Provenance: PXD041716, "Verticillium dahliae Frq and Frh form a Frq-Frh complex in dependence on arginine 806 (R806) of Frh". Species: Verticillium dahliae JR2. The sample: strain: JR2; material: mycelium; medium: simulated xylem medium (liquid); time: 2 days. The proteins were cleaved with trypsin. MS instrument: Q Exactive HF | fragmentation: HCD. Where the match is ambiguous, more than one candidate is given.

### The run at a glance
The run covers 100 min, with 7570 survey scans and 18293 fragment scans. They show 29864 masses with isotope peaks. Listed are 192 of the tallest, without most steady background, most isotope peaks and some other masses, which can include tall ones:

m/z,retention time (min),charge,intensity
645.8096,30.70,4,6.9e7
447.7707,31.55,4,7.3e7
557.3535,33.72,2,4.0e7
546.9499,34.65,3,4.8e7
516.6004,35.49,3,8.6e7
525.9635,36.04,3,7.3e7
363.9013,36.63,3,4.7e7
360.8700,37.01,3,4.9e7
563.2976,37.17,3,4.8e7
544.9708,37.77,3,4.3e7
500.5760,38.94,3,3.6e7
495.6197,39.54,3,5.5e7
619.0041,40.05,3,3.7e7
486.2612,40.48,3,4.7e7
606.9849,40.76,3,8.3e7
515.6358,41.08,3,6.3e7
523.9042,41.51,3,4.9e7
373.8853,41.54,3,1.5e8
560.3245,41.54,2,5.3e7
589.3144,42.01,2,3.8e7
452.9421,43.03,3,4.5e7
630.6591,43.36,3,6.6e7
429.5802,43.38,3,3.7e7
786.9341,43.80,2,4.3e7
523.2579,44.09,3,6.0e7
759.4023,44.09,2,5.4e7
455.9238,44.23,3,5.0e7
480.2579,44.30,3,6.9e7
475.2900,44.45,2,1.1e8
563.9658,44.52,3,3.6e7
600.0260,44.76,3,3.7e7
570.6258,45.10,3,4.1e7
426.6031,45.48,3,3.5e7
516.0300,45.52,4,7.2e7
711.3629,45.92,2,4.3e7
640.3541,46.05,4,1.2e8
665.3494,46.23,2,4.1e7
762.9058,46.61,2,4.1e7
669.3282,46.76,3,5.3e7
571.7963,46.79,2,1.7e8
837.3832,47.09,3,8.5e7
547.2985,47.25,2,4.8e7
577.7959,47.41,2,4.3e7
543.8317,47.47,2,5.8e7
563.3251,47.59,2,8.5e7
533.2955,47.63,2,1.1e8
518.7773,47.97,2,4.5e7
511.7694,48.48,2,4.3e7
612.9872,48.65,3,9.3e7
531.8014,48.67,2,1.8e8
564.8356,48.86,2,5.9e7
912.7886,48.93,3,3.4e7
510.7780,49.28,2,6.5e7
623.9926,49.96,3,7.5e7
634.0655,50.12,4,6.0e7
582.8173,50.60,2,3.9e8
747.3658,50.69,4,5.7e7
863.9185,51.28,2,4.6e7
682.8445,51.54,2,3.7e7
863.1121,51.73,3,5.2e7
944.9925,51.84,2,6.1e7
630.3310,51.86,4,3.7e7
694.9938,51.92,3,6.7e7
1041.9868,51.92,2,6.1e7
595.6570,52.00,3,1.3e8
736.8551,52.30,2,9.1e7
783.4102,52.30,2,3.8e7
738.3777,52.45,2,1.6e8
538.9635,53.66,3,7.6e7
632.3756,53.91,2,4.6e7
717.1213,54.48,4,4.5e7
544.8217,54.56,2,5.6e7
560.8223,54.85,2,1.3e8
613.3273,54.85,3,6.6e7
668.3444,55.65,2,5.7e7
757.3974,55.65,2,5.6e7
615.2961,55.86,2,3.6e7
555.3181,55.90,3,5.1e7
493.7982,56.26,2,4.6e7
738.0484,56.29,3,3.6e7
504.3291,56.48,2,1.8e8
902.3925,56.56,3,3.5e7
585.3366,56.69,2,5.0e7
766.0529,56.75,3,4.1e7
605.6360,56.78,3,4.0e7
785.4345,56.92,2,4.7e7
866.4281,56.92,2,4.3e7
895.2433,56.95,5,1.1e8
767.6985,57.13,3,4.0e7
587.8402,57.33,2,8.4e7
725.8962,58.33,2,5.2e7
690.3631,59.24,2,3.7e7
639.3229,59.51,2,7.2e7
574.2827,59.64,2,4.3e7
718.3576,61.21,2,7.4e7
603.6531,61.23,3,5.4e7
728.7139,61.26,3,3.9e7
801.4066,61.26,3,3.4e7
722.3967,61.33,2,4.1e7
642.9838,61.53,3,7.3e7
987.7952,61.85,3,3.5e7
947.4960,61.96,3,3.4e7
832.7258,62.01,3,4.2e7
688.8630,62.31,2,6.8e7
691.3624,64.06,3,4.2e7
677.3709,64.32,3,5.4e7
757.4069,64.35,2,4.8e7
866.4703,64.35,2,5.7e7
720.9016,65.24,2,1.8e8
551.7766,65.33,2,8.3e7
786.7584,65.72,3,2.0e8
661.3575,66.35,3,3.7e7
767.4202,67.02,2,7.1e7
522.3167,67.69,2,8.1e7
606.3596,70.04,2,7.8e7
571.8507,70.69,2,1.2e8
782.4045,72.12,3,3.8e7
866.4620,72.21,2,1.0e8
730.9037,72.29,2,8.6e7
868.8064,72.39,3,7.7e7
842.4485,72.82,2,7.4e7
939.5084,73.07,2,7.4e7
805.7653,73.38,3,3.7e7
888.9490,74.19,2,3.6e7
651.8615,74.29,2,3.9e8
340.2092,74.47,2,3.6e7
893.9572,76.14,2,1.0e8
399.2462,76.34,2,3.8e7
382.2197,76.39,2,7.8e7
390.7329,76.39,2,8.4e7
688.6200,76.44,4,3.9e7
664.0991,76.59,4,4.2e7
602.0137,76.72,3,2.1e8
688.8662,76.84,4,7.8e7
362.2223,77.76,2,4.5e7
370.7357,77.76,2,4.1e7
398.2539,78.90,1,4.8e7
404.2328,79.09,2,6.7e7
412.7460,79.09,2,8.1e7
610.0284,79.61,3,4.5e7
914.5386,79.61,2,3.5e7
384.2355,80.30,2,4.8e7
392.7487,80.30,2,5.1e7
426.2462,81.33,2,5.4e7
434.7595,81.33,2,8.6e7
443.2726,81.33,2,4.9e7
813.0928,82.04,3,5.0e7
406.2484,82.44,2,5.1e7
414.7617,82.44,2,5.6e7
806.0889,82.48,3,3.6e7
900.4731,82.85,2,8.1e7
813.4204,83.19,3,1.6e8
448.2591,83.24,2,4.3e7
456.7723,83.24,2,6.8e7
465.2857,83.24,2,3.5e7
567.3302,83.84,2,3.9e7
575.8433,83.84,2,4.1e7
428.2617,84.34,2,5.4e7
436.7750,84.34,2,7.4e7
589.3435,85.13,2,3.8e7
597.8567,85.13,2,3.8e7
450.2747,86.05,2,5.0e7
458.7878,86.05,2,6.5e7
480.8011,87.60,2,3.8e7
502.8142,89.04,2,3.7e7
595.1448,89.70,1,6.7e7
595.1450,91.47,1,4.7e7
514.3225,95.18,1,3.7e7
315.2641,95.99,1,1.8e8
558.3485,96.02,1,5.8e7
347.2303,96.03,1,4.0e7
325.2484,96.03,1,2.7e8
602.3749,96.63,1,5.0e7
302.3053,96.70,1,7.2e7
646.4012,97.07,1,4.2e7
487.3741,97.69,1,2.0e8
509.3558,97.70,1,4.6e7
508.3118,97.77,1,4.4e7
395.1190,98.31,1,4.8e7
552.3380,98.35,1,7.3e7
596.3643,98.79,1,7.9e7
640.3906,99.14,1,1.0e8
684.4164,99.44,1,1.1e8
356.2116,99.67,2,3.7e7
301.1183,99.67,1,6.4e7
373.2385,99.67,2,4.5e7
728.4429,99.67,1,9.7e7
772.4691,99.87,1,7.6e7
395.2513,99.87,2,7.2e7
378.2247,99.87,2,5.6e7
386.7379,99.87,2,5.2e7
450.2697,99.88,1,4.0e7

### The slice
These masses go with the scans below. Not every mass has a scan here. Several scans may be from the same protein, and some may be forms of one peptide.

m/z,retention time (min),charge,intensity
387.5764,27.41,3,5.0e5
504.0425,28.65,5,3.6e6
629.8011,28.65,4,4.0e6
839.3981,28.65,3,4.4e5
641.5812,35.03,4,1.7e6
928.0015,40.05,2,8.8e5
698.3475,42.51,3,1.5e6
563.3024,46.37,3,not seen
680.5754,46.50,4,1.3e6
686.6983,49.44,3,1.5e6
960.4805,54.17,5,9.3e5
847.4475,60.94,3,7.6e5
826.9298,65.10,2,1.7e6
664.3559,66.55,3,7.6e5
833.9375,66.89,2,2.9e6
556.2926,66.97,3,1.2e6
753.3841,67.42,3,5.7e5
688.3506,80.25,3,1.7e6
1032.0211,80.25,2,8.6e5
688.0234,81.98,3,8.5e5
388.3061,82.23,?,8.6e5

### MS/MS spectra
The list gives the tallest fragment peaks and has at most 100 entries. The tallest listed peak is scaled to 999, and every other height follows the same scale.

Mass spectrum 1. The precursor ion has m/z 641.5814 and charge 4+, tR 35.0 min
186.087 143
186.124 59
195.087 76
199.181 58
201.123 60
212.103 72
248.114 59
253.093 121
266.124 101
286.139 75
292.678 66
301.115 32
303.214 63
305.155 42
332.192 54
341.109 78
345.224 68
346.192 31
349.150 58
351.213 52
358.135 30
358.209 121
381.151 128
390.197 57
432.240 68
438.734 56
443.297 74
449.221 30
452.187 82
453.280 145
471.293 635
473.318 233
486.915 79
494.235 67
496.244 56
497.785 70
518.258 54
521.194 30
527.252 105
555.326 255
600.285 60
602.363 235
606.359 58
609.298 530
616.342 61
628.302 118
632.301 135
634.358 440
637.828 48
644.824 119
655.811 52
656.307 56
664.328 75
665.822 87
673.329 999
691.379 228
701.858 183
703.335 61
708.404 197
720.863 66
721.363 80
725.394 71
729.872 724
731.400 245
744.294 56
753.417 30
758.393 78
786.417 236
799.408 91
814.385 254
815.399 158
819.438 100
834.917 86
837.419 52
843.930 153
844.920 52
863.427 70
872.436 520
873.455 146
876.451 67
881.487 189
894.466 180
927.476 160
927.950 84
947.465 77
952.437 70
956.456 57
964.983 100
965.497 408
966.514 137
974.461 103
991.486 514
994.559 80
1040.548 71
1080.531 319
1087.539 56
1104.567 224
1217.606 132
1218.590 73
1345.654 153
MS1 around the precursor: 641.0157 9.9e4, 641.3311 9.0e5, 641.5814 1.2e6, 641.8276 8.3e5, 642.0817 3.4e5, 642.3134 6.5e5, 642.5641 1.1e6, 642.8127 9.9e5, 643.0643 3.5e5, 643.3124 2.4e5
Peptide call: KGTALYGQGDLLGAHDAYEEGLRK at M+1, probability 99%
From: STI1 domain-containing protein (BJF96_g9530, A0A2J8DBF0)
Fragment matches:
ion	m/z
int GQ	186.09
b(2)	186.12
int HD	253.09
int GAH	266.12
int GDL	286.14
y(5)-H2O(2+)	292.68
int QGD	301.12
y(2)	303.21
b(7)(2+)	346.19
int YGQ	349.15
int GQGD	358.14
b(4)	358.21
int GAHD	381.15
b(9)(2+)	438.73
a(5)	443.30
y(12)(3+)	449.22
b(5)-H2O	453.28
b(5)	471.29
y(4)	473.32
y(13)(3+)	486.92
b(10)(2+)	496.24
y(10)-H2O(2+)	600.29
y(5)	602.36
a(6)	606.36
y(10)(2+)	609.30
b(6)-H2O	616.34
b(6)	634.36
y(11)(2+)	644.82
y(12)-H2O(2+)	664.33
y(12)(2+)	673.33
b(7)	691.38
y(13)-H2O(2+)	720.86
y(13)-NH3(2+)	721.36
y(13)(2+)	729.87
y(6)	731.40
y(14)(2+)	786.42
b(16)(2+)	799.41
b(8)	819.44
b(17)(2+)	834.92
y(15)(2+)	843.93
y(16)-H2O(2+)	863.43
y(16)(2+)	872.44
b(9)	876.45
y(7)	894.47
y(17)-H2O(2+)	927.48
y(17)-NH3(2+)	927.95
y(18)-NH3(2+)	956.46
y(18)(2+)	964.98
y(8)	965.50
b(10)-NH3	974.46
b(10)	991.49
y(9)	1080.53
b(11)-NH3	1087.54
b(11)	1104.57
y(10)	1217.61
y(12)	1345.65

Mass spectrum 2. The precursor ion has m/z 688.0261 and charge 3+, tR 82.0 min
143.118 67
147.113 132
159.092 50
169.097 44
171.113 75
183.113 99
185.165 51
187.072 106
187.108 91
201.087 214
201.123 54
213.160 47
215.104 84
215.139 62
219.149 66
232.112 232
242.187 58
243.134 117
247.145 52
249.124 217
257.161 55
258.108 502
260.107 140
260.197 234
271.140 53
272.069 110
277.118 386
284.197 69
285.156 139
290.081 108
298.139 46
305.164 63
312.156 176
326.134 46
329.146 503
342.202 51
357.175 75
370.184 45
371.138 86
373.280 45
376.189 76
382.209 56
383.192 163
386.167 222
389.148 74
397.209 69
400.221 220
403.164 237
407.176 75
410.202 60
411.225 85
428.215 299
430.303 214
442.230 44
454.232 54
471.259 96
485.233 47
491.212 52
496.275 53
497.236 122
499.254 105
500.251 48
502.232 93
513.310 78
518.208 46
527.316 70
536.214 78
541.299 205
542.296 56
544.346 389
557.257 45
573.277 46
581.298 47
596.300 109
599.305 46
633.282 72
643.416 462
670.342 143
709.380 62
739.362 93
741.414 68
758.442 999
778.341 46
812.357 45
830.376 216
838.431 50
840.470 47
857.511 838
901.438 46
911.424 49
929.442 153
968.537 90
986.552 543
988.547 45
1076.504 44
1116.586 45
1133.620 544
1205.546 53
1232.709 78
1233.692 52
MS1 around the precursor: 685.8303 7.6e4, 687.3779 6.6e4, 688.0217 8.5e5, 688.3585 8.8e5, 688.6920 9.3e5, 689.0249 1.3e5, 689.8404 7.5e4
Peptide call: AGEAVLEC[Carbamidomethyl]VFEVDVNGILK, probability 99%
From: non-chaperonin molecular chaperone ATPase (VDGE_30176, A0A444RR53)
Fragment matches:
ion	m/z
int AV-CO	143.12
y(1)	147.11
int AV	171.11
int VL-CO	185.17
int GE	187.07
int VD-CO	187.11
int EA	201.09
int VL	213.16
int VD	215.10
int LE-CO	215.14
int VF-CO	219.15
int C[Carbamidomethyl]V-CO	232.11
y(2)-H2O	242.19
int LE	243.13
int VF	247.15
int FE-CO	249.12
b(3)	258.11
int C[Carbamidomethyl]V	260.11
y(2)	260.20
int VNG	271.14
int EC[Carbamidomethyl]-H2O	272.07
int FE	277.12
int AVL	284.20
int NGI	285.16
int EC[Carbamidomethyl]	290.08
b(4)	329.15
int VLE	342.20
int GEAV	357.18
int EC[Carbamidomethyl]V-H2O	371.14
y(3)	373.28
int VFE	376.19
int DVNG	386.17
int EC[Carbamidomethyl]V	389.15
a(5)	400.22
int LEC[Carbamidomethyl]	403.16
int C[Carbamidomethyl]VF	407.18
b(5)-H2O	410.20
b(5)	428.22
y(4)	430.30
int FEVD	491.21
int VLEC[Carbamidomethyl]	502.23
y(5)-NH3	527.32
b(6)	541.30
y(5)	544.35
y(6)	643.42
b(7)	670.34
y(7)-NH3	741.41
y(7)	758.44
b(8)-H2O	812.36
b(8)	830.38
y(8)	857.51
b(9)-H2O	911.42
b(9)	929.44
y(9)-H2O	968.54
y(9)	986.55
b(10)	1076.50
y(10)-NH3	1116.59
y(10)	1133.62
b(11)	1205.55

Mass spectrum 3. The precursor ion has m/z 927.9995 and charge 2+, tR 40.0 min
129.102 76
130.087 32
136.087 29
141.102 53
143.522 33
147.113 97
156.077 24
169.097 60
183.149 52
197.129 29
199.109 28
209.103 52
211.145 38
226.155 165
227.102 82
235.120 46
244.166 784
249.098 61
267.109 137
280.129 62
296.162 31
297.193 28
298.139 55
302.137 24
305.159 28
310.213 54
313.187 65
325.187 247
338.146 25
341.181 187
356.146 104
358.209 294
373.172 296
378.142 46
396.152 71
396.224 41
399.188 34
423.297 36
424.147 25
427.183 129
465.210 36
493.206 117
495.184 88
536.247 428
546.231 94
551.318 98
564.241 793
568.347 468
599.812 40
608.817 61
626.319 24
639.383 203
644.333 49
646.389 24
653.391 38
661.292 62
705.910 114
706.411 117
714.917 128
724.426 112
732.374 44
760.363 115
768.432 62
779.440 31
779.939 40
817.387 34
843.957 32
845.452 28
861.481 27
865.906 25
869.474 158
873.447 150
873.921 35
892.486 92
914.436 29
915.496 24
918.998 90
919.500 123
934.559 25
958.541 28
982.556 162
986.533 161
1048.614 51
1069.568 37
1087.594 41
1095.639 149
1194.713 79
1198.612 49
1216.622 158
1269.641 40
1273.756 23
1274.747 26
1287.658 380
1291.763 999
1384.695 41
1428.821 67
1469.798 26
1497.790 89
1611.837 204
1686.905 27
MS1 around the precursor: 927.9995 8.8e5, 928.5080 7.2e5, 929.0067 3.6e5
Peptide call: unidentified

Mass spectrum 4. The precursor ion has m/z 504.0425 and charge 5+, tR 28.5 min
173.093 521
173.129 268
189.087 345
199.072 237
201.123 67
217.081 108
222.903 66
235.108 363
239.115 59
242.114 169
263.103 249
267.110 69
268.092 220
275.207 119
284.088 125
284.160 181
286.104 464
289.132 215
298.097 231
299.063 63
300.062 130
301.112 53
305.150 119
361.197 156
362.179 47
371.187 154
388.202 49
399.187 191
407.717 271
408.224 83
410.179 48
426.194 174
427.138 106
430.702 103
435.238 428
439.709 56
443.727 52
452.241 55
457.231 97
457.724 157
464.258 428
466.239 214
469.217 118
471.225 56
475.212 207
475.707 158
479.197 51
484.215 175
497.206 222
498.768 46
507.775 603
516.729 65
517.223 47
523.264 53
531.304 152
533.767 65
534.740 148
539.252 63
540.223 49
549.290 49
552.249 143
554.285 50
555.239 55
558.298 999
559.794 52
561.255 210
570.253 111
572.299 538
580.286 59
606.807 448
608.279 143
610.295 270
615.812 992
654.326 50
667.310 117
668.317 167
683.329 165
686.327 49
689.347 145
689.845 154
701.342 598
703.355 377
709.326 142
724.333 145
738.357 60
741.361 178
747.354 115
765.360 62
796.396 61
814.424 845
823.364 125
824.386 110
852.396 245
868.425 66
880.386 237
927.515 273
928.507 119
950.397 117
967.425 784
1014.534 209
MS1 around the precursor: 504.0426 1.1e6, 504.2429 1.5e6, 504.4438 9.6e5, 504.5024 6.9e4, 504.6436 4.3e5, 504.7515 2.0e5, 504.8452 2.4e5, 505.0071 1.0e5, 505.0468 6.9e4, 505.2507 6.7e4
Peptide call: ATSGNTHLGGQDFDTSLLEHC[Carbamidomethyl]KK, probability 99%
From: non-chaperonin molecular chaperone ATPase (VDGE_30176, A0A444RR53)
Fragment matches:
ion	m/z
b(2)	173.09
int SL-CO	173.13
int TS	189.09
int DT-H2O	199.07
int SL	201.12
int DT	217.08
int DF-CO	235.11
int TH	239.12
b(3)-H2O	242.11
int DF	263.10
int EH	267.11
y(2)	275.21
int C[Carbamidomethyl]K	289.13
int HC[Carbamidomethyl]	298.10
int GQD	301.11
y(6)(2+)	407.72
int GNTH	410.18
int HC[Carbamidomethyl]K	426.19
int EHC[Carbamidomethyl]	427.14
y(3)	435.24
b(10)-H2O(2+)	439.71
y(7)(2+)	464.26
int NTHL	466.24
y(8)-H2O(2+)	498.77
y(8)(2+)	507.78
int LEHC[Carbamidomethyl]	540.22
y(9)-H2O(2+)	549.29
y(4)-H2O	554.29
int EHC[Carbamidomethyl]K	555.24
y(9)(2+)	558.30
b(12)-H2O(2+)	561.26
b(12)(2+)	570.25
y(4)	572.30
y(10)-H2O(2+)	606.81
y(10)(2+)	615.81
y(5)-H2O	683.33
y(11)(2+)	689.35
y(11)(2+)+i	689.85
y(5)	701.34
b(8)-NH3	765.36
y(6)	814.42
y(7)	927.52
y(8)	1014.53

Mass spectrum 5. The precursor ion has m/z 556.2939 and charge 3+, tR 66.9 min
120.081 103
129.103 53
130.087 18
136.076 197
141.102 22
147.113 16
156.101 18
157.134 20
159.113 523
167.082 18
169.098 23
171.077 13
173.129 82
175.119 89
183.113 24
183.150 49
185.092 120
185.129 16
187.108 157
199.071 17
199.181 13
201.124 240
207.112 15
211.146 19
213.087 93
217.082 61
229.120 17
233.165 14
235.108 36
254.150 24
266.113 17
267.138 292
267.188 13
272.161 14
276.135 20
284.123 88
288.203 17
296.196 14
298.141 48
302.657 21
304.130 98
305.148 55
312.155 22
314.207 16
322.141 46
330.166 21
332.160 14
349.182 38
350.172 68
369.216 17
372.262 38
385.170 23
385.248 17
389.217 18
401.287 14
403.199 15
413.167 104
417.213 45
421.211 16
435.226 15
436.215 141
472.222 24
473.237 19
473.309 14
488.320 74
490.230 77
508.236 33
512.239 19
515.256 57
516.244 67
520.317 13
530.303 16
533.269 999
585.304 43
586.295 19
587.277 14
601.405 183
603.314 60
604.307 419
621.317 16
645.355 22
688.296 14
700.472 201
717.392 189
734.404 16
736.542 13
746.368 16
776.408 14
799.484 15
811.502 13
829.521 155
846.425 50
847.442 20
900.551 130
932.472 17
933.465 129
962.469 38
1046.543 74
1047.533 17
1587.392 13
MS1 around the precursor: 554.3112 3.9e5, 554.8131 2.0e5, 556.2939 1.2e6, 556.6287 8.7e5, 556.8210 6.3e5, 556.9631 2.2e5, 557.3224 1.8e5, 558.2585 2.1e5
Peptide call: SVYASILSEIAPSSSR, probability 99%
From: 3-hydroxyisobutyrate dehydrogenase (BJF96_g8398, A0A2J8FI88)
Fragment matches:
ion	m/z
Imm-Y	136.08
int IA-CO	157.13
a(2)	159.11
int PS-H2O	167.08
b(2)-H2O	169.10
int SI-CO	173.13
y(1)	175.12
int SI-H2O	183.11
int PS	185.09
int IA	185.13
b(2)	187.11
int SE-H2O	199.07
int SI	201.12
int YA-CO	207.11
int SE	217.08
int YA	235.11
int ASI-H2O	254.15
y(5)(2+)	267.14
int ASI	272.16
int SIL-H2O	296.20
y(6)(2+)	302.66
int YAS-H2O	304.13
int LSE-H2O	312.16
int SIL	314.21
int YAS	322.14
int LSE	330.17
b(3)-H2O	332.16
y(3)	349.18
b(3)	350.17
int IAPS	369.22
int ASIL	385.25
b(4)-H2O	403.20
b(4)	421.21
int YASI	435.23
y(4)	436.22
b(5)-H2O	490.23
b(5)	508.24
y(5)-H2O	515.26
y(5)-NH3	516.24
y(5)	533.27
y(6)-H2O	586.30
y(6)-NH3	587.28
b(6)-H2O	603.31
y(6)	604.31
b(6)	621.32
y(7)	717.39
b(7)	734.40
y(8)	846.43
b(9)-H2O	932.47
y(9)	933.47
y(10)	1046.54
Probably mixed in: DPAEVISLLR (2+, m/z 556.82): b(2) 213.09, b(3) 284.12, y(2) 288.20, y(3) 401.29, b(4) 413.17, y(4) 488.32, b(5) 512.24, y(5) 601.41, y(6) 700.47, y(7) 829.52, y(8) 900.55

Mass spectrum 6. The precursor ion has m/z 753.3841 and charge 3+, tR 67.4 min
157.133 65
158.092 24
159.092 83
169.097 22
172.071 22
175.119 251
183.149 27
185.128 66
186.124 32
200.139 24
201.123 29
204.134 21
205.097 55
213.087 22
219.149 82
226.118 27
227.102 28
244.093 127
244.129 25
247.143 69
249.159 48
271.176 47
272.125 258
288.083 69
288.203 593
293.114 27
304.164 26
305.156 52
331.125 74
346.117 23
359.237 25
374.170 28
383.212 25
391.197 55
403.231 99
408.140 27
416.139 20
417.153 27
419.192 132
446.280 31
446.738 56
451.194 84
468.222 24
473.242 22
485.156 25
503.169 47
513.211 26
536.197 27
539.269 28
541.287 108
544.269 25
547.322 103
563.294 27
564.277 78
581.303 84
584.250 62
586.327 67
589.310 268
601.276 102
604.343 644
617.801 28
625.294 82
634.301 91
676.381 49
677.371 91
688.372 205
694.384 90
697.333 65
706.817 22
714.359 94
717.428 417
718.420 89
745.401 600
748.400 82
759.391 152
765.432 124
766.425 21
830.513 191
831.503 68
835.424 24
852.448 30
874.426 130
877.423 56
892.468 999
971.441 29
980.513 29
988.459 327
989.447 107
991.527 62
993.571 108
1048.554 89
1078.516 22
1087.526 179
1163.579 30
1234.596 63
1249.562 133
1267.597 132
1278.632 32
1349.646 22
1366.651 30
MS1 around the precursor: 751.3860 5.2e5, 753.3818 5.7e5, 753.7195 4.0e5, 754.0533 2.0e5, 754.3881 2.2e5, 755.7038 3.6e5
Peptide call: QTTHLLASGADDGVFGVWDLR, probability 99%
From: Glutamate-rich WD repeat-containing protein 1 (BJF96_g7387, A0A2J8BX32)
Fragment matches:
ion	m/z
int LA-CO	157.13
y(1)-NH3	158.09
Imm-W	159.09
y(1)	175.12
int LA	185.13
int FG	205.10
b(2)-NH3	213.09
int VF-CO	219.15
int GAD	244.09
int VF	247.14
y(2)-NH3	271.18
int DGV	272.13
int DDG	288.08
y(2)	288.20
int GVF	304.16
int SGAD	331.13
b(7)(2+)	383.21
y(3)	403.23
int DGVF	419.19
y(7)(2+)	446.74
b(4)-NH3	451.19
b(4)	468.22
b(11)-H2O(2+)	539.27
b(5)-H2O	563.29
b(5)-NH3	564.28
b(5)	581.30
y(4)	589.31
b(13)-H2O(2+)	625.29
b(13)(2+)	634.30
b(6)-H2O	676.38
b(6)-NH3	677.37
y(5)	688.37
b(6)	694.38
y(6)	745.40
b(7)-NH3	748.40
b(7)	765.43
b(17)(2+)	835.42
b(8)	852.45
y(7)	892.47
b(10)	980.51
y(8)	991.53
y(9)	1048.55
b(11)-NH3	1078.52
y(10)	1163.58
b(13)-H2O	1249.56
b(13)	1267.60
y(11)	1278.63
y(12)	1349.65
b(14)	1366.65

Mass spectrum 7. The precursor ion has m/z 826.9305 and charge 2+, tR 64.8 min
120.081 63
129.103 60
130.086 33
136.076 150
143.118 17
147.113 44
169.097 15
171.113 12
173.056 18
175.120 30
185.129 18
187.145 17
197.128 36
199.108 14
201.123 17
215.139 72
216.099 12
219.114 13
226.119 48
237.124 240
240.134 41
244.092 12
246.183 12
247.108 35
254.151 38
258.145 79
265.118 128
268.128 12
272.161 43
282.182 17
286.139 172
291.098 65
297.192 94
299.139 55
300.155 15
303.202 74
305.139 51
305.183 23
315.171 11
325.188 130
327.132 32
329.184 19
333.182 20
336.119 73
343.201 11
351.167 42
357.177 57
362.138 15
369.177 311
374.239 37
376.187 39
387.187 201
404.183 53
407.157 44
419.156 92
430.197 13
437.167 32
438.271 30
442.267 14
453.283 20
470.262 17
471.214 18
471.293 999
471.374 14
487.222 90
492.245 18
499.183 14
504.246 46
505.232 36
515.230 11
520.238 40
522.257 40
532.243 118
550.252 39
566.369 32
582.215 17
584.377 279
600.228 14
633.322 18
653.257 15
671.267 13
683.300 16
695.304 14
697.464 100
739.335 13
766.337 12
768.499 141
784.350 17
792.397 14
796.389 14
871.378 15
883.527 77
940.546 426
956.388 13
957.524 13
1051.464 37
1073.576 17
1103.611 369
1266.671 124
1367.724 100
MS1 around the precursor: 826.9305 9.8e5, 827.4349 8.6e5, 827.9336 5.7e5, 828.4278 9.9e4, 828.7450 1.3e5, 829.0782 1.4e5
Peptide call: DGITYYGDAILPAGVK, probability 99%
From: Fumarylacetoacetase-like C-terminal domain-containing protein (BJF96_g4680, A0A2J8D4A6)
Fragment matches:
ion	m/z
y(1)-H2O	129.10
y(1)-NH3	130.09
Imm-Y	136.08
int GI-CO	143.12
y(1)	147.11
int PA	169.10
int GI	171.11
b(2)	173.06
int AI	185.13
int IT-CO	187.15
int IT-H2O	197.13
int IT	215.14
int PAG	226.12
int TY-CO	237.12
int GDA	244.09
y(2)	246.18
int TY-H2O	247.11
int GIT-H2O	254.15
a(3)	258.15
int TY	265.12
b(3)-H2O	268.13
int GIT	272.16
int LPA	282.18
b(3)	286.14
int YY-CO	299.14
int DAI	300.16
y(3)	303.20
int PAGV	325.19
int YY	327.13
int YGD	336.12
int GDAI	357.18
b(4)-H2O	369.18
y(4)	374.24
b(4)	387.19
int YGDA	407.16
y(9)(2+)	442.27
y(5)	471.29
int YYGD	499.18
a(5)	522.26
b(5)-H2O	532.24
b(5)	550.25
y(6)	584.38
b(6)-H2O	695.30
y(7)	697.46
y(8)	768.50
y(9)	883.53
y(10)	940.55
b(10)-H2O	1051.46
y(11)	1103.61
y(12)	1266.67
y(13)	1367.72

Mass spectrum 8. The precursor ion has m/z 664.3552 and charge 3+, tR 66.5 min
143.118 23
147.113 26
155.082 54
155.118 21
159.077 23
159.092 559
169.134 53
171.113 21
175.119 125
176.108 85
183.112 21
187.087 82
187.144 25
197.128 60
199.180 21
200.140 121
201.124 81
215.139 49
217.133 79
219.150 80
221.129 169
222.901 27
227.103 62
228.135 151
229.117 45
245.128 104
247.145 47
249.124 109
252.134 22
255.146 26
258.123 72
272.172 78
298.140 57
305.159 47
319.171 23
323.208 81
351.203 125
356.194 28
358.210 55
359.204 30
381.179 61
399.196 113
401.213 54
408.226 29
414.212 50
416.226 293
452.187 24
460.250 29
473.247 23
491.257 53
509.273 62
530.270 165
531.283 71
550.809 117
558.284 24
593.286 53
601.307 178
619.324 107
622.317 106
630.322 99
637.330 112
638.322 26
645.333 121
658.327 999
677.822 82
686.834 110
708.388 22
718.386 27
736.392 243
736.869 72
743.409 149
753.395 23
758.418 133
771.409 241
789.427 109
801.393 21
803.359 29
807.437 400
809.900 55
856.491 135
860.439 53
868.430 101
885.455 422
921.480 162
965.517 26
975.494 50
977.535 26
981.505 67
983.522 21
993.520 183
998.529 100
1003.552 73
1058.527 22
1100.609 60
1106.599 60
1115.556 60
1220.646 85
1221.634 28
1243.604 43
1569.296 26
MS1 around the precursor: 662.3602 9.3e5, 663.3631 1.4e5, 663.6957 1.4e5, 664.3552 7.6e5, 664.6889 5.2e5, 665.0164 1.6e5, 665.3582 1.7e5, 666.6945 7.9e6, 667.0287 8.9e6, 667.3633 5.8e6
Peptide call: PGPVGTGAVAWLNLGANPGSR, probability 99%
From: Malate dehydrogenase (BJF96_g5212, A0A366NI16)
Fragment matches:
ion	m/z
int AV-CO	143.12
b(2)	155.08
int GT	159.08
Imm-W	159.09
int PV-CO	169.13
int AV	171.11
y(1)	175.12
int PV	197.13
int LN-CO	200.14
int LN	228.14
y(2)-NH3	245.13
b(3)	252.13
int AW	258.12
y(3)	319.17
a(4)	323.21
b(4)	351.20
int NLGA	356.19
y(4)-NH3	399.20
b(5)	408.23
int WLN	414.21
y(4)	416.23
b(6)-H2O	491.26
b(6)	509.27
y(5)	530.27
y(6)	601.31
b(8)-H2O	619.32
b(8)	637.33
y(7)	658.33
b(9)-H2O	718.39
b(9)	736.39
y(8)-H2O	753.40
y(8)	771.41
b(10)-H2O	789.43
b(10)	807.44
y(9)-NH3	868.43
y(9)	885.46
a(11)	965.52
y(10)-NH3	981.51
b(11)	993.52
y(10)	998.53
b(12)	1106.60
b(13)	1220.65

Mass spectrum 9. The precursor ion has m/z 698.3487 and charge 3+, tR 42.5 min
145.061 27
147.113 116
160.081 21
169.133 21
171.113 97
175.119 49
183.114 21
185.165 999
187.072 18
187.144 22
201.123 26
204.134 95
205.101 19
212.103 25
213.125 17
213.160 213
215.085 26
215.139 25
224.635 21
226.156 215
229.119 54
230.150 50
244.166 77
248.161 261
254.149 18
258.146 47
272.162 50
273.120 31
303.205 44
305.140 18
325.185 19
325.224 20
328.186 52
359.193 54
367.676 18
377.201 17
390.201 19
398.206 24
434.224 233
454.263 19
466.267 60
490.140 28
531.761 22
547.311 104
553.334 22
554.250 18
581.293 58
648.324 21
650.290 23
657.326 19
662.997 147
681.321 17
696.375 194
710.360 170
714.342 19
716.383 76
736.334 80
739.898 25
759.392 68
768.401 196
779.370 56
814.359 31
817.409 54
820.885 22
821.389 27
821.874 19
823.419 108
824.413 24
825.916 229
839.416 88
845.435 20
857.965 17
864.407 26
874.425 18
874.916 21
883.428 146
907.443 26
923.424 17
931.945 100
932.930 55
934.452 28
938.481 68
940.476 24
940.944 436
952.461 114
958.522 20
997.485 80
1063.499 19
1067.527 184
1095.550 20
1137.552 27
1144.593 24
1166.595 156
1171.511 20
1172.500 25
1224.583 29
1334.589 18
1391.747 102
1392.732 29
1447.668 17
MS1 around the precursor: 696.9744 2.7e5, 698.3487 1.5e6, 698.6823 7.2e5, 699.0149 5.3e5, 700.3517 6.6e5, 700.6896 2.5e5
Peptide call: VIDDN[Deamidated]GSPKVEVEYLGETK, probability 99%
From: non-chaperonin molecular chaperone ATPase (VDGE_30176, A0A444RR53)
Fragment matches:
ion	m/z
int GS	145.06
y(1)	147.11
int LG	171.11
a(2)	185.17
int GE	187.07
int ID-CO	201.12
b(2)	213.16
int PK	226.16
int ID	229.12
y(2)-H2O	230.15
y(2)	248.16
int PKV	325.22
b(3)	328.19
y(3)-H2O	359.19
y(3)	377.20
y(4)	434.22
int PKVE	454.26
y(5)	547.31
int PKVEV	553.33
y(12)(2+)	696.38
y(13)(2+)	739.90
y(14)-H2O(2+)	759.39
y(14)(2+)	768.40
y(15)-NH3(2+)	817.41
y(15)(2+)	825.92
y(7)	839.42
y(16)-H2O(2+)	874.43
y(16)-NH3(2+)	874.92
y(16)(2+)	883.43
y(17)-H2O(2+)	931.95
y(8)	938.48
y(17)(2+)	940.94
y(18)(2+)	997.49
y(9)	1067.53
b(11)-H2O	1137.55
y(10)	1166.60
y(12)	1391.75

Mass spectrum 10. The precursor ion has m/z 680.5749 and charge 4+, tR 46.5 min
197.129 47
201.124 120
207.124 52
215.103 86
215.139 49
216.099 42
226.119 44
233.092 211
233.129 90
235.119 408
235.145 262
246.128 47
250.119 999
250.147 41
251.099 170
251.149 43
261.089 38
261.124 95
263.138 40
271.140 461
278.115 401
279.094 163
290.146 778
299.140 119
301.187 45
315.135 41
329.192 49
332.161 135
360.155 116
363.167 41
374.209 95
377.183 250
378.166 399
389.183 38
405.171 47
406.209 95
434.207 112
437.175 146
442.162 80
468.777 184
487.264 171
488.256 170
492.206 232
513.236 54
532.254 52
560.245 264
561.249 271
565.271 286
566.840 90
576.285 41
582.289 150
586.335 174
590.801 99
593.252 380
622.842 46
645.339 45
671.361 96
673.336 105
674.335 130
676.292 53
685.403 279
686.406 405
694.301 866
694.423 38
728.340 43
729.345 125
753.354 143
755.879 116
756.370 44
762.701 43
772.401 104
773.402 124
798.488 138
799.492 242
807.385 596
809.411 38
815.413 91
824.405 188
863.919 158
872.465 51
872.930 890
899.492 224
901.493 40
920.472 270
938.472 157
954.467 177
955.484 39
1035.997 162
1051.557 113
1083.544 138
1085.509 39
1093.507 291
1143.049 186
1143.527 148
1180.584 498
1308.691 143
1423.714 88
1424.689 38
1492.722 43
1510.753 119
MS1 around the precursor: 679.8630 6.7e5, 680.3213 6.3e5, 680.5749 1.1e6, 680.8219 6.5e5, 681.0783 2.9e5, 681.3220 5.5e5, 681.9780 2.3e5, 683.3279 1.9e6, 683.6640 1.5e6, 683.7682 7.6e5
Peptide call: GVNYVDYYPHSDKPYLLTTSDDR at M+1, probability 99%
From: Coatomer subunit beta' (BJF96_g3590, A0A2J8CRP9)
Fragment matches:
ion	m/z
int LT-H2O	197.13
int PH-CO	207.12
int VD	215.10
int LT	215.14
int YP-CO	233.13
int PH	235.12
int YV-CO	235.15
int NY-CO	250.12
int YP	261.12
int YV	263.14
b(3)	271.14
int NY	278.12
y(2)	290.15
int PYL	374.21
int VNY	377.18
int YVD	378.17
y(3)	405.17
a(4)	406.21
b(4)	434.21
int DYY	442.16
y(4)	492.21
int YYPH	561.25
int PHSDK	565.27
y(15)(3+)	582.29
y(10)(2+)	590.80
y(5)	593.25
y(6)-H2O	676.29
y(6)	694.30
y(18)(3+)	729.35
y(13)(2+)	755.88
y(7)	807.39
y(14)-H2O(2+)	815.41
y(14)(2+)	824.41
y(15)-H2O(2+)	863.92
y(15)(2+)	872.93
y(8)	920.47
y(16)(2+)	954.47
y(17)(2+)	1036.00
y(9)	1083.54
y(18)(2+)	1093.51
y(19)(2+)	1143.05
y(10)	1180.58
y(11)	1308.69
y(12)	1423.71
y(13)-H2O	1492.72
y(13)	1510.75

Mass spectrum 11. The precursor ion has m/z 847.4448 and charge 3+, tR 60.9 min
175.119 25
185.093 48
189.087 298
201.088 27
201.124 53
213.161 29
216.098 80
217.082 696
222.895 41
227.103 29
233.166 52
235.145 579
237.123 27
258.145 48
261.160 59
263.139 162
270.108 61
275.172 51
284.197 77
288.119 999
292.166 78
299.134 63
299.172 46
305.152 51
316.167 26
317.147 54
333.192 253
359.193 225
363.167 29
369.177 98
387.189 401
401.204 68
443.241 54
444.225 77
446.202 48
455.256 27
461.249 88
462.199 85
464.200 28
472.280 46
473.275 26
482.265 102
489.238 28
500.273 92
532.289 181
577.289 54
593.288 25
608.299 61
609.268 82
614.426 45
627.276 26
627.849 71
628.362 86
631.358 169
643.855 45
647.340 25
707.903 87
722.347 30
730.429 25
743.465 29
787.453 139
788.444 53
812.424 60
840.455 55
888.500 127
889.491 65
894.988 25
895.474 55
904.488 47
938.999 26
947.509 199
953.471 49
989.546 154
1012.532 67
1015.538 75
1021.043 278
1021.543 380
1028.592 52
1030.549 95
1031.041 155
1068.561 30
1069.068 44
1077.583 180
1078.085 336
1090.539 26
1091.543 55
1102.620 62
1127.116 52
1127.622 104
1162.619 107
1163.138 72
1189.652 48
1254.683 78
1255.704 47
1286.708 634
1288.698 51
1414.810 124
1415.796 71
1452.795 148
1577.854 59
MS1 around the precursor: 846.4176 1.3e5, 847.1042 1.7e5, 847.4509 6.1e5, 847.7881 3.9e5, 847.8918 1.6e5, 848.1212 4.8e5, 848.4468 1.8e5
Peptide call: SEAVLFSQTYKPSLTTGVVAQWK, probability 99%
From: Coatomer subunit beta' (BJF96_g3590, A0A2J8CRP9)
Fragment matches:
ion	m/z
int PS	185.09
a(2)	189.09
int EA	201.09
int SL	201.12
int VL	213.16
int SQ	216.10
b(2)	217.08
int LF-CO	233.17
int TGV	258.15
int LF	261.16
b(3)-H2O	270.11
int AVL	284.20
b(3)	288.12
int YK	292.17
int SQT-H2O	299.13
int VAQ	299.17
y(2)-NH3	316.17
int SQT	317.15
y(2)	333.19
a(4)	359.19
int FSQ	363.17
b(4)-H2O	369.18
b(4)	387.19
y(3)-H2O	443.24
y(3)-NH3	444.23
y(3)	461.25
a(5)	472.28
b(5)-H2O	482.27
b(5)	500.27
y(4)	532.29
y(5)	631.36
y(12)(2+)	643.86
b(6)	647.34
y(13)(2+)	707.90
y(6)	730.43
y(7)	787.45
y(8)	888.50
y(16)-H2O(2+)	894.99
y(16)-NH3(2+)	895.47
y(17)-NH3(2+)	939.00
y(17)(2+)	947.51
y(9)	989.55
y(18)-NH3(2+)	1012.53
y(18)(2+)	1021.04
y(18)(2+)+i	1021.54
y(19)-NH3(2+)	1069.07
y(19)(2+)	1077.58
y(19)(2+)+i	1078.09
y(10)	1102.62
y(20)(2+)	1127.12
y(20)(2+)+i	1127.62
y(11)	1189.65
y(12)	1286.71
y(13)	1414.81
y(14)	1577.85

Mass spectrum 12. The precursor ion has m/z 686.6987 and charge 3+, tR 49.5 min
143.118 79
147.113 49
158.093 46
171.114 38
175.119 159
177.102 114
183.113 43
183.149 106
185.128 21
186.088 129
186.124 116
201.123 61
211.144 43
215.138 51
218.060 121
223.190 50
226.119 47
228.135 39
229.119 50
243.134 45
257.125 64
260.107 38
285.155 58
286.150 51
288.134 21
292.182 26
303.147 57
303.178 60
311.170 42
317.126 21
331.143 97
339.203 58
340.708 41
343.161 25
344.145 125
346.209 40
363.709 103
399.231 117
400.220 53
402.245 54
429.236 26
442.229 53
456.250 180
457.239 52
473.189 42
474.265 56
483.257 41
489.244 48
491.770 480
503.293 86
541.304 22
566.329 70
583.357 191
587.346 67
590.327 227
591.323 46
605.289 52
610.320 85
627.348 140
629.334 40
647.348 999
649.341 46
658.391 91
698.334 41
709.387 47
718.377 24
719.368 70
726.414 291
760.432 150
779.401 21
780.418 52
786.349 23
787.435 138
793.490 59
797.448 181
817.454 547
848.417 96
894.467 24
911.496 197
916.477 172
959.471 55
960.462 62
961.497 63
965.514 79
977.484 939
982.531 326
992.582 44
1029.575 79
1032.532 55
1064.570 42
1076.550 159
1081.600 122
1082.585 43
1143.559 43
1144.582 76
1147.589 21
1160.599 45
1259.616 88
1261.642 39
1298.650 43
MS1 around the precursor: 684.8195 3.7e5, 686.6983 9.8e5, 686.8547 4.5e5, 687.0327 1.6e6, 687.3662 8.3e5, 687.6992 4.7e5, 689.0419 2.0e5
Peptide call: [Carbamidomethyl]-KVDLNVANAVC[Carbamidomethyl]GIGSTVQR, probability 65%; K[Carbamidomethyl]VDLNVANAVC[Carbamidomethyl]GIGSTVQR, probability 20%
Same sequence; the site is what is uncertain.
From: Adenylosuccinate lyase (BJF96_g2823, A0AA44WLV3)
Fragment matches, assuming the first:
ion	m/z
int VA-CO	143.12
y(1)-NH3	158.09
int VA	171.11
y(1)	175.12
int TV-H2O	183.11
int AN	186.09
b(1)	186.12
int TV	201.12
int C[Carbamidomethyl]G	218.06
int LN	228.14
int DL	229.12
int ANA	257.13
int VC[Carbamidomethyl]	260.11
int NVA	285.16
y(2)-NH3	286.15
y(2)	303.18
int VC[Carbamidomethyl]G	317.13
int AVC[Carbamidomethyl]	331.14
int DLN	343.16
b(6)(2+)	363.71
b(7)(2+)	399.23
b(3)	400.22
y(3)	402.25
int VDLN	442.23
b(8)(2+)	456.25
b(9)-NH3(2+)	483.26
y(9)(2+)	489.24
b(9)(2+)	491.77
y(4)	503.29
b(10)(2+)	541.30
y(5)	590.33
b(5)-NH3	610.32
b(5)	627.35
y(6)-H2O	629.33
y(6)	647.35
b(6)-NH3	709.39
b(6)	726.41
y(7)	760.43
b(7)-NH3	780.42
b(7)	797.45
y(8)	817.45
b(8)-NH3	894.47
b(8)	911.50
y(9)-H2O	959.47
y(9)-NH3	960.46
b(9)-NH3	965.51
y(9)	977.48
b(9)	982.53
b(10)-NH3	1064.57
y(10)	1076.55
b(10)	1081.60
y(11)	1147.59
y(12)	1261.64
b(12)	1298.65

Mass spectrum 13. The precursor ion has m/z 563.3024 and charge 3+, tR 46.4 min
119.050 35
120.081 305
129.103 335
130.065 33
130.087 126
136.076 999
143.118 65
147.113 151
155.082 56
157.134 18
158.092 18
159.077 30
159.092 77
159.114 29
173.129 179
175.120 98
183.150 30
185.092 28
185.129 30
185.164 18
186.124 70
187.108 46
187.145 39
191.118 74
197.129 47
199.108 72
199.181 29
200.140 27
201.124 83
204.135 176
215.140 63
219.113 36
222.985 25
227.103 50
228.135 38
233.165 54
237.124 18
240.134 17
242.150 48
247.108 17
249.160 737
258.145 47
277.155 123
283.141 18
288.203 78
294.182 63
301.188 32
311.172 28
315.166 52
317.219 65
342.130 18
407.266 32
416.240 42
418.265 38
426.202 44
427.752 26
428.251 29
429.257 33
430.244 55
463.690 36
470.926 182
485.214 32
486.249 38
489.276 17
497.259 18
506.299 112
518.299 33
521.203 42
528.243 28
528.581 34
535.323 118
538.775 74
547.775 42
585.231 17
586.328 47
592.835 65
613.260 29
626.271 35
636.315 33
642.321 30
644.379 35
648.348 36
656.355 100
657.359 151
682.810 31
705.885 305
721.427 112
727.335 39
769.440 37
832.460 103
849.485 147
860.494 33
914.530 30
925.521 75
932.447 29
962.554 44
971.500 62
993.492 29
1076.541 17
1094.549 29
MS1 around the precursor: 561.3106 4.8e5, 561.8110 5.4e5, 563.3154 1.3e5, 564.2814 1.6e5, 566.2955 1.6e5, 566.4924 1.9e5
Peptide call: YLPEDDRPGLLTLGK at M+1, probability 90%
From: Autophagy-related protein 2 (VDGE_00198, A0A444RWT1)
Fragment matches:
ion	m/z
y(1)-H2O	129.10
y(1)-NH3	130.09
Imm-Y	136.08
y(1)	147.11
int PG	155.08
y(3)(2+)	159.11
y(2)-H2O	186.12
y(2)-NH3	187.11
int LT-CO	187.15
int LT-H2O	197.13
int PE-CO	199.11
y(4)-NH3(2+)	201.12
y(2)	204.14
int LT	215.14
int PE	227.10
a(2)	249.16
b(2)	277.16
y(3)	317.22
int PED	342.13
y(4)	418.27
y(13)(3+)	470.93
y(10)(2+)	535.32
y(11)(2+)	592.84
int PEDDR	613.26
y(12)-H2O(2+)	648.35
y(12)(2+)	657.36
y(13)(2+)	705.89

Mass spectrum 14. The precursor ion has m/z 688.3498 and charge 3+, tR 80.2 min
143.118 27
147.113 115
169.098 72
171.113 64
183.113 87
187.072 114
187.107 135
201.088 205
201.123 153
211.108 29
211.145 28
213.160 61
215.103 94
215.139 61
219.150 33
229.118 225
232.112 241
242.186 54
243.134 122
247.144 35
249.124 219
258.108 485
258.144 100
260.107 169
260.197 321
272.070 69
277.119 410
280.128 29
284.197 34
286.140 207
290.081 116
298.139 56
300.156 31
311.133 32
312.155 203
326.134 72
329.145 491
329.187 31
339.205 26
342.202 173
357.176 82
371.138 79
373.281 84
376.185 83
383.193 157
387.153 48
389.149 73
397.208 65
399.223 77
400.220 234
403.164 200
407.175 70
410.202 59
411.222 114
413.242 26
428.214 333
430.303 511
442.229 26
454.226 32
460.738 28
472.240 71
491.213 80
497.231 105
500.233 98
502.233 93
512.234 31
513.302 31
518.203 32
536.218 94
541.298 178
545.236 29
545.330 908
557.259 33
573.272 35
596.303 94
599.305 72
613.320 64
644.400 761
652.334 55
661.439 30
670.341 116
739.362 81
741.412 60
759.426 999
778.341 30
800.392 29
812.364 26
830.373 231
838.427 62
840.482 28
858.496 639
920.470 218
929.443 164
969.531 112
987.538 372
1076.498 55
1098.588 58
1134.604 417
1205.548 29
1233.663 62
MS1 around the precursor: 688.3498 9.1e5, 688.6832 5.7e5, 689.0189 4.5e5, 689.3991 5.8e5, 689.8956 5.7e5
Relative to scan 2, the neutral mass is about 0.97 Da heavier. Shared peaks include that scan's b(7), b(8), b(9), b(11), y(1), y(2), y(3) and y(4). Shifted by that mass: that scan's y(5) to 545.33, y(6) to 644.40, y(7) to 759.43, y(8) to 858.50, y(9) to 987.54.
Peptide call: AGEAVLEC[Carbamidomethyl]VFEVDVN[Deamidated]GILK, probability 99%
From: non-chaperonin molecular chaperone ATPase (VDGE_30176, A0A444RR53)
Fragment matches:
ion	m/z
int AV-CO	143.12
y(1)	147.11
int AV	171.11
int GE	187.07
int VD-CO	187.11
int EA	201.09
int EV-CO	201.12
int EV-H2O	211.11
int VL	213.16
int VD	215.10
int LE-CO	215.14
int VF-CO	219.15
int EV	229.12
int C[Carbamidomethyl]V-CO	232.11
y(2)-H2O	242.19
int LE	243.13
int VF	247.14
int FE-CO	249.12
b(3)	258.11
int C[Carbamidomethyl]V	260.11
y(2)	260.20
int EC[Carbamidomethyl]-H2O	272.07
int FE	277.12
int AVL	284.20
int N[Deamidated]GI	286.14
int EC[Carbamidomethyl]	290.08
int EAV	300.16
b(4)-H2O	311.13
b(4)	329.15
int VLE	342.20
int GEAV	357.18
int EC[Carbamidomethyl]V-H2O	371.14
y(3)	373.28
int VFE	376.19
int DVN[Deamidated]G	387.15
int EC[Carbamidomethyl]V	389.15
int N[Deamidated]GIL	399.22
a(5)	400.22
int LEC[Carbamidomethyl]	403.16
int C[Carbamidomethyl]VF	407.18
b(5)-H2O	410.20
int EAVL	413.24
b(5)	428.21
y(4)	430.30
int FEVD	491.21
int VLEC[Carbamidomethyl]	502.23
a(6)	513.30
int EC[Carbamidomethyl]VF	536.22
b(6)	541.30
y(5)	545.33
y(6)	644.40
b(7)-H2O	652.33
b(7)	670.34
y(7)-H2O	741.41
y(7)	759.43
b(8)-H2O	812.36
b(8)	830.37
y(8)-H2O	840.48
y(8)	858.50
b(9)	929.44
y(9)-H2O	969.53
y(9)	987.54
y(10)	1134.60
b(11)	1205.55
y(11)	1233.66

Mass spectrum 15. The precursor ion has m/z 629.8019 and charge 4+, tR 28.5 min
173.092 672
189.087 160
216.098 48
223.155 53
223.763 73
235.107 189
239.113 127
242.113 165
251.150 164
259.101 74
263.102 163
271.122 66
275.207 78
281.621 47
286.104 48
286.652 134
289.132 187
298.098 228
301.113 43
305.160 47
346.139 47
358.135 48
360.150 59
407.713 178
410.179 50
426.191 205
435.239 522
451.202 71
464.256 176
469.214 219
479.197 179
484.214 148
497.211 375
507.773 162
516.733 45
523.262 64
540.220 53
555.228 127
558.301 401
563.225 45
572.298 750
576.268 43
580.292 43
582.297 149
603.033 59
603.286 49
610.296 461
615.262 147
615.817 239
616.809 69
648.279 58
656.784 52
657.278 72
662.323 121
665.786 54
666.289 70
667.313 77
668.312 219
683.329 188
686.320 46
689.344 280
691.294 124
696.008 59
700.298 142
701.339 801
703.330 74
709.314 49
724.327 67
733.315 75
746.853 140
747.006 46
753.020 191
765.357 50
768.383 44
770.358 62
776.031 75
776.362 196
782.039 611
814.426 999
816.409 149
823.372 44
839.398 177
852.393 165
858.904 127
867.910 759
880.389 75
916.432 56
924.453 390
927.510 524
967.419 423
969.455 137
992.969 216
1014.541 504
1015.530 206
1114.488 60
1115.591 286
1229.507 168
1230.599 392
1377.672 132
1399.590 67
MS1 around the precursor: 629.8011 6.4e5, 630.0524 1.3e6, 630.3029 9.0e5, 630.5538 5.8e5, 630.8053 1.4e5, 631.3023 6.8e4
Same neutral mass as scan 4, in a different charge state and at about the same time. Shared peaks include that scan's y(6)(2+), y(7), y(7)(2+), y(8), y(8)(2+), y(9)(2+), y(10)(2+) and y(11)(2+).
Peptide call: ATSGNTHLGGQDFDTSLLEHC[Carbamidomethyl]KK, probability 99%
From: non-chaperonin molecular chaperone ATPase (VDGE_30176, A0A444RR53)
Fragment matches:
ion	m/z
b(2)	173.09
int TS	189.09
int NT	216.10
int HL-CO	223.16
int DF-CO	235.11
int TH	239.11
b(3)-H2O	242.11
int HL	251.15
int SGN	259.10
int DF	263.10
y(2)	275.21
y(4)(2+)	286.65
int C[Carbamidomethyl]K	289.13
int HC[Carbamidomethyl]	298.10
int GQD	301.11
int GGQD	358.14
int TSGN	360.15
y(6)(2+)	407.71
int GNTH	410.18
int HC[Carbamidomethyl]K	426.19
y(3)	435.24
y(7)(2+)	464.26
y(8)(2+)	507.77
int LEHC[Carbamidomethyl]	540.22
y(9)(2+)	558.30
y(4)	572.30
y(10)(2+)	615.82
y(17)(3+)	662.32
y(5)-H2O	683.33
y(11)(2+)	689.34
y(18)(3+)	696.01
y(5)	701.34
y(12)(2+)	746.85
y(20)(3+)	753.02
b(8)-NH3	765.36
y(21)(3+)	782.04
y(6)	814.43
b(9)	839.40
y(15)-H2O(2+)	858.90
y(15)(2+)	867.91
y(16)(2+)	924.45
y(7)	927.51
y(17)(2+)	992.97
y(8)	1014.54
y(9)	1115.59
y(10)	1230.60
y(11)	1377.67

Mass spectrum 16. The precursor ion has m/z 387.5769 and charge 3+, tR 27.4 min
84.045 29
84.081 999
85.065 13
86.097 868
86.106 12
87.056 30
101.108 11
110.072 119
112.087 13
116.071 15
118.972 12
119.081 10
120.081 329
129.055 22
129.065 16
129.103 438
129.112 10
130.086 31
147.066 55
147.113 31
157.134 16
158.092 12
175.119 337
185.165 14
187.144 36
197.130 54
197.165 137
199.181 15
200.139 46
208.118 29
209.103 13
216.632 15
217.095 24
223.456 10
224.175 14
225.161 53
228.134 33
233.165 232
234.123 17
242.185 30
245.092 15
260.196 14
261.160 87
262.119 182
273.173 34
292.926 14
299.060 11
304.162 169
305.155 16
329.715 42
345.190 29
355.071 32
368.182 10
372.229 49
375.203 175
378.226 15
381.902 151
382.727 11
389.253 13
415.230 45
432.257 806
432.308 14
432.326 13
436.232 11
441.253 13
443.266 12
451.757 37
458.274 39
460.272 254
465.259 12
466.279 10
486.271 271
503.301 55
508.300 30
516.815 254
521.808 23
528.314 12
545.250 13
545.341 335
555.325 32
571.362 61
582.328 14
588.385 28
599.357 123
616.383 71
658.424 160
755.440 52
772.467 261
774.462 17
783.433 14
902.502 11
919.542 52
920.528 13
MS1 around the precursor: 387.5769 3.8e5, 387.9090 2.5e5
Peptide call: KLFNLIKER, probability 99%
From: methylisocitrate lyase (VDGE_02768, A0A444RWD2)
Fragment matches:
ion	m/z
Imm-E-H2O	84.05
Imm-K-NH3	84.08
Imm-L/I	86.10
Imm-N	87.06
a(1)	101.11
Imm-R-NH3	112.09
Imm-F	120.08
Imm-R	129.11
y(1)-NH3	158.09
y(1)	175.12
int NL-CO	200.14
y(3)-NH3(2+)	208.12
y(3)(2+)	216.63
b(2)-H2O	224.18
b(2)-NH3	225.16
int NL	228.13
int LF-CO	233.17
int FN-CO	234.12
b(2)	242.19
int LF	261.16
int FN	262.12
y(4)(2+)	273.17
y(2)	304.16
y(5)(2+)	329.72
b(3)-NH3	372.23
int LFN	375.20
y(6)-NH3(2+)	378.23
parent-NH3(3+)	381.90
b(3)	389.25
y(3)-NH3	415.23
y(3)	432.26
y(7)-NH3(2+)	451.76
y(7)(2+)	460.27
b(4)-NH3	486.27
b(4)	503.30
y(8)-NH3(2+)	508.30
y(8)(2+)	516.82
y(4)-NH3	528.31
y(4)	545.34
a(5)	588.39
b(5)-NH3	599.36
b(5)	616.38
y(5)	658.42
y(6)-NH3	755.44
y(6)	772.47
y(7)-NH3	902.50
y(7)	919.54

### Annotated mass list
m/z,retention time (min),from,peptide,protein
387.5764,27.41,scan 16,KLFNLIKER,methylisocitrate lyase (A0A444RWD2)
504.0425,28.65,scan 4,ATSGNTHLGGQDFDTSLLEHC[Carbamidomethyl]KK,non-chaperonin molecular chaperone ATPase (A0A444RR53)
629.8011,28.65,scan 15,ATSGNTHLGGQDFDTSLLEHC[Carbamidomethyl]KK,non-chaperonin molecular chaperone ATPase (A0A444RR53)
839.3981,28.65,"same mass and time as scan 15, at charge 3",ATSGNTHLGGQDFDTSLLEHC[Carbamidomethyl]KK,non-chaperonin molecular chaperone ATPase (A0A444RR53)
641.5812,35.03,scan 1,KGTALYGQGDLLGAHDAYEEGLRK at M+1,STI1 domain-containing protein (A0A2J8DBF0)
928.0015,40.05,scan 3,unassigned,-
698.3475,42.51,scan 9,VIDDN[Deamidated]GSPKVEVEYLGETK,non-chaperonin molecular chaperone ATPase (A0A444RR53)
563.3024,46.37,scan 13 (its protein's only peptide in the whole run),YLPEDDRPGLLTLGK at M+1,Autophagy-related protein 2 (A0A444RWT1) (rests on one peptide)
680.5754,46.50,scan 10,GVNYVDYYPHSDKPYLLTTSDDR at M+1,Coatomer subunit beta' (A0A2J8CRP9)
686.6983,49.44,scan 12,[Carbamidomethyl]-KVDLNVANAVC[Carbamidomethyl]GIGSTVQR (site uncertain),Adenylosuccinate lyase (A0AA44WLV3)
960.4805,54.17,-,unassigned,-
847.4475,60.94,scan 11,SEAVLFSQTYKPSLTTGVVAQWK,Coatomer subunit beta' (A0A2J8CRP9)
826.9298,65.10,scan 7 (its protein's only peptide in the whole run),DGITYYGDAILPAGVK,Fumarylacetoacetase-like C-terminal domain-containing protein (A0A2J8D4A6) (rests on one peptide)
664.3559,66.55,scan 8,PGPVGTGAVAWLNLGANPGSR,Malate dehydrogenase (A0A366NI16)
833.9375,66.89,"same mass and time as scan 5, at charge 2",SVYASILSEIAPSSSR,3-hydroxyisobutyrate dehydrogenase (A0A2J8FI88)
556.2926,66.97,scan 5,SVYASILSEIAPSSSR,3-hydroxyisobutyrate dehydrogenase (A0A2J8FI88)
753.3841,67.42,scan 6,QTTHLLASGADDGVFGVWDLR,Glutamate-rich WD repeat-containing protein 1 (A0A2J8BX32)
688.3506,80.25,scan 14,AGEAVLEC[Carbamidomethyl]VFEVDVN[Deamidated]GILK,non-chaperonin molecular chaperone ATPase (A0A444RR53)
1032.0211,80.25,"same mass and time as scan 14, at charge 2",AGEAVLEC[Carbamidomethyl]VFEVDVN[Deamidated]GILK,non-chaperonin molecular chaperone ATPase (A0A444RR53)
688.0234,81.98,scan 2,AGEAVLEC[Carbamidomethyl]VFEVDVNGILK,non-chaperonin molecular chaperone ATPase (A0A444RR53)
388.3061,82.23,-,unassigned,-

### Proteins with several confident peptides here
- Scans 2, 4, 9, 14 and 15: 3 peptides of non-chaperonin molecular chaperone ATPase (VDGE_30176, A0A444RR53). These scans cover residues 97-115, 225-247 and 474-492 of its 751 residues.
- Scans 10 and 11: 2 peptides of Coatomer subunit beta' (BJF96_g3590, A0A2J8CRP9). These scans cover residues 186-208 and 752-774 of its 853 residues.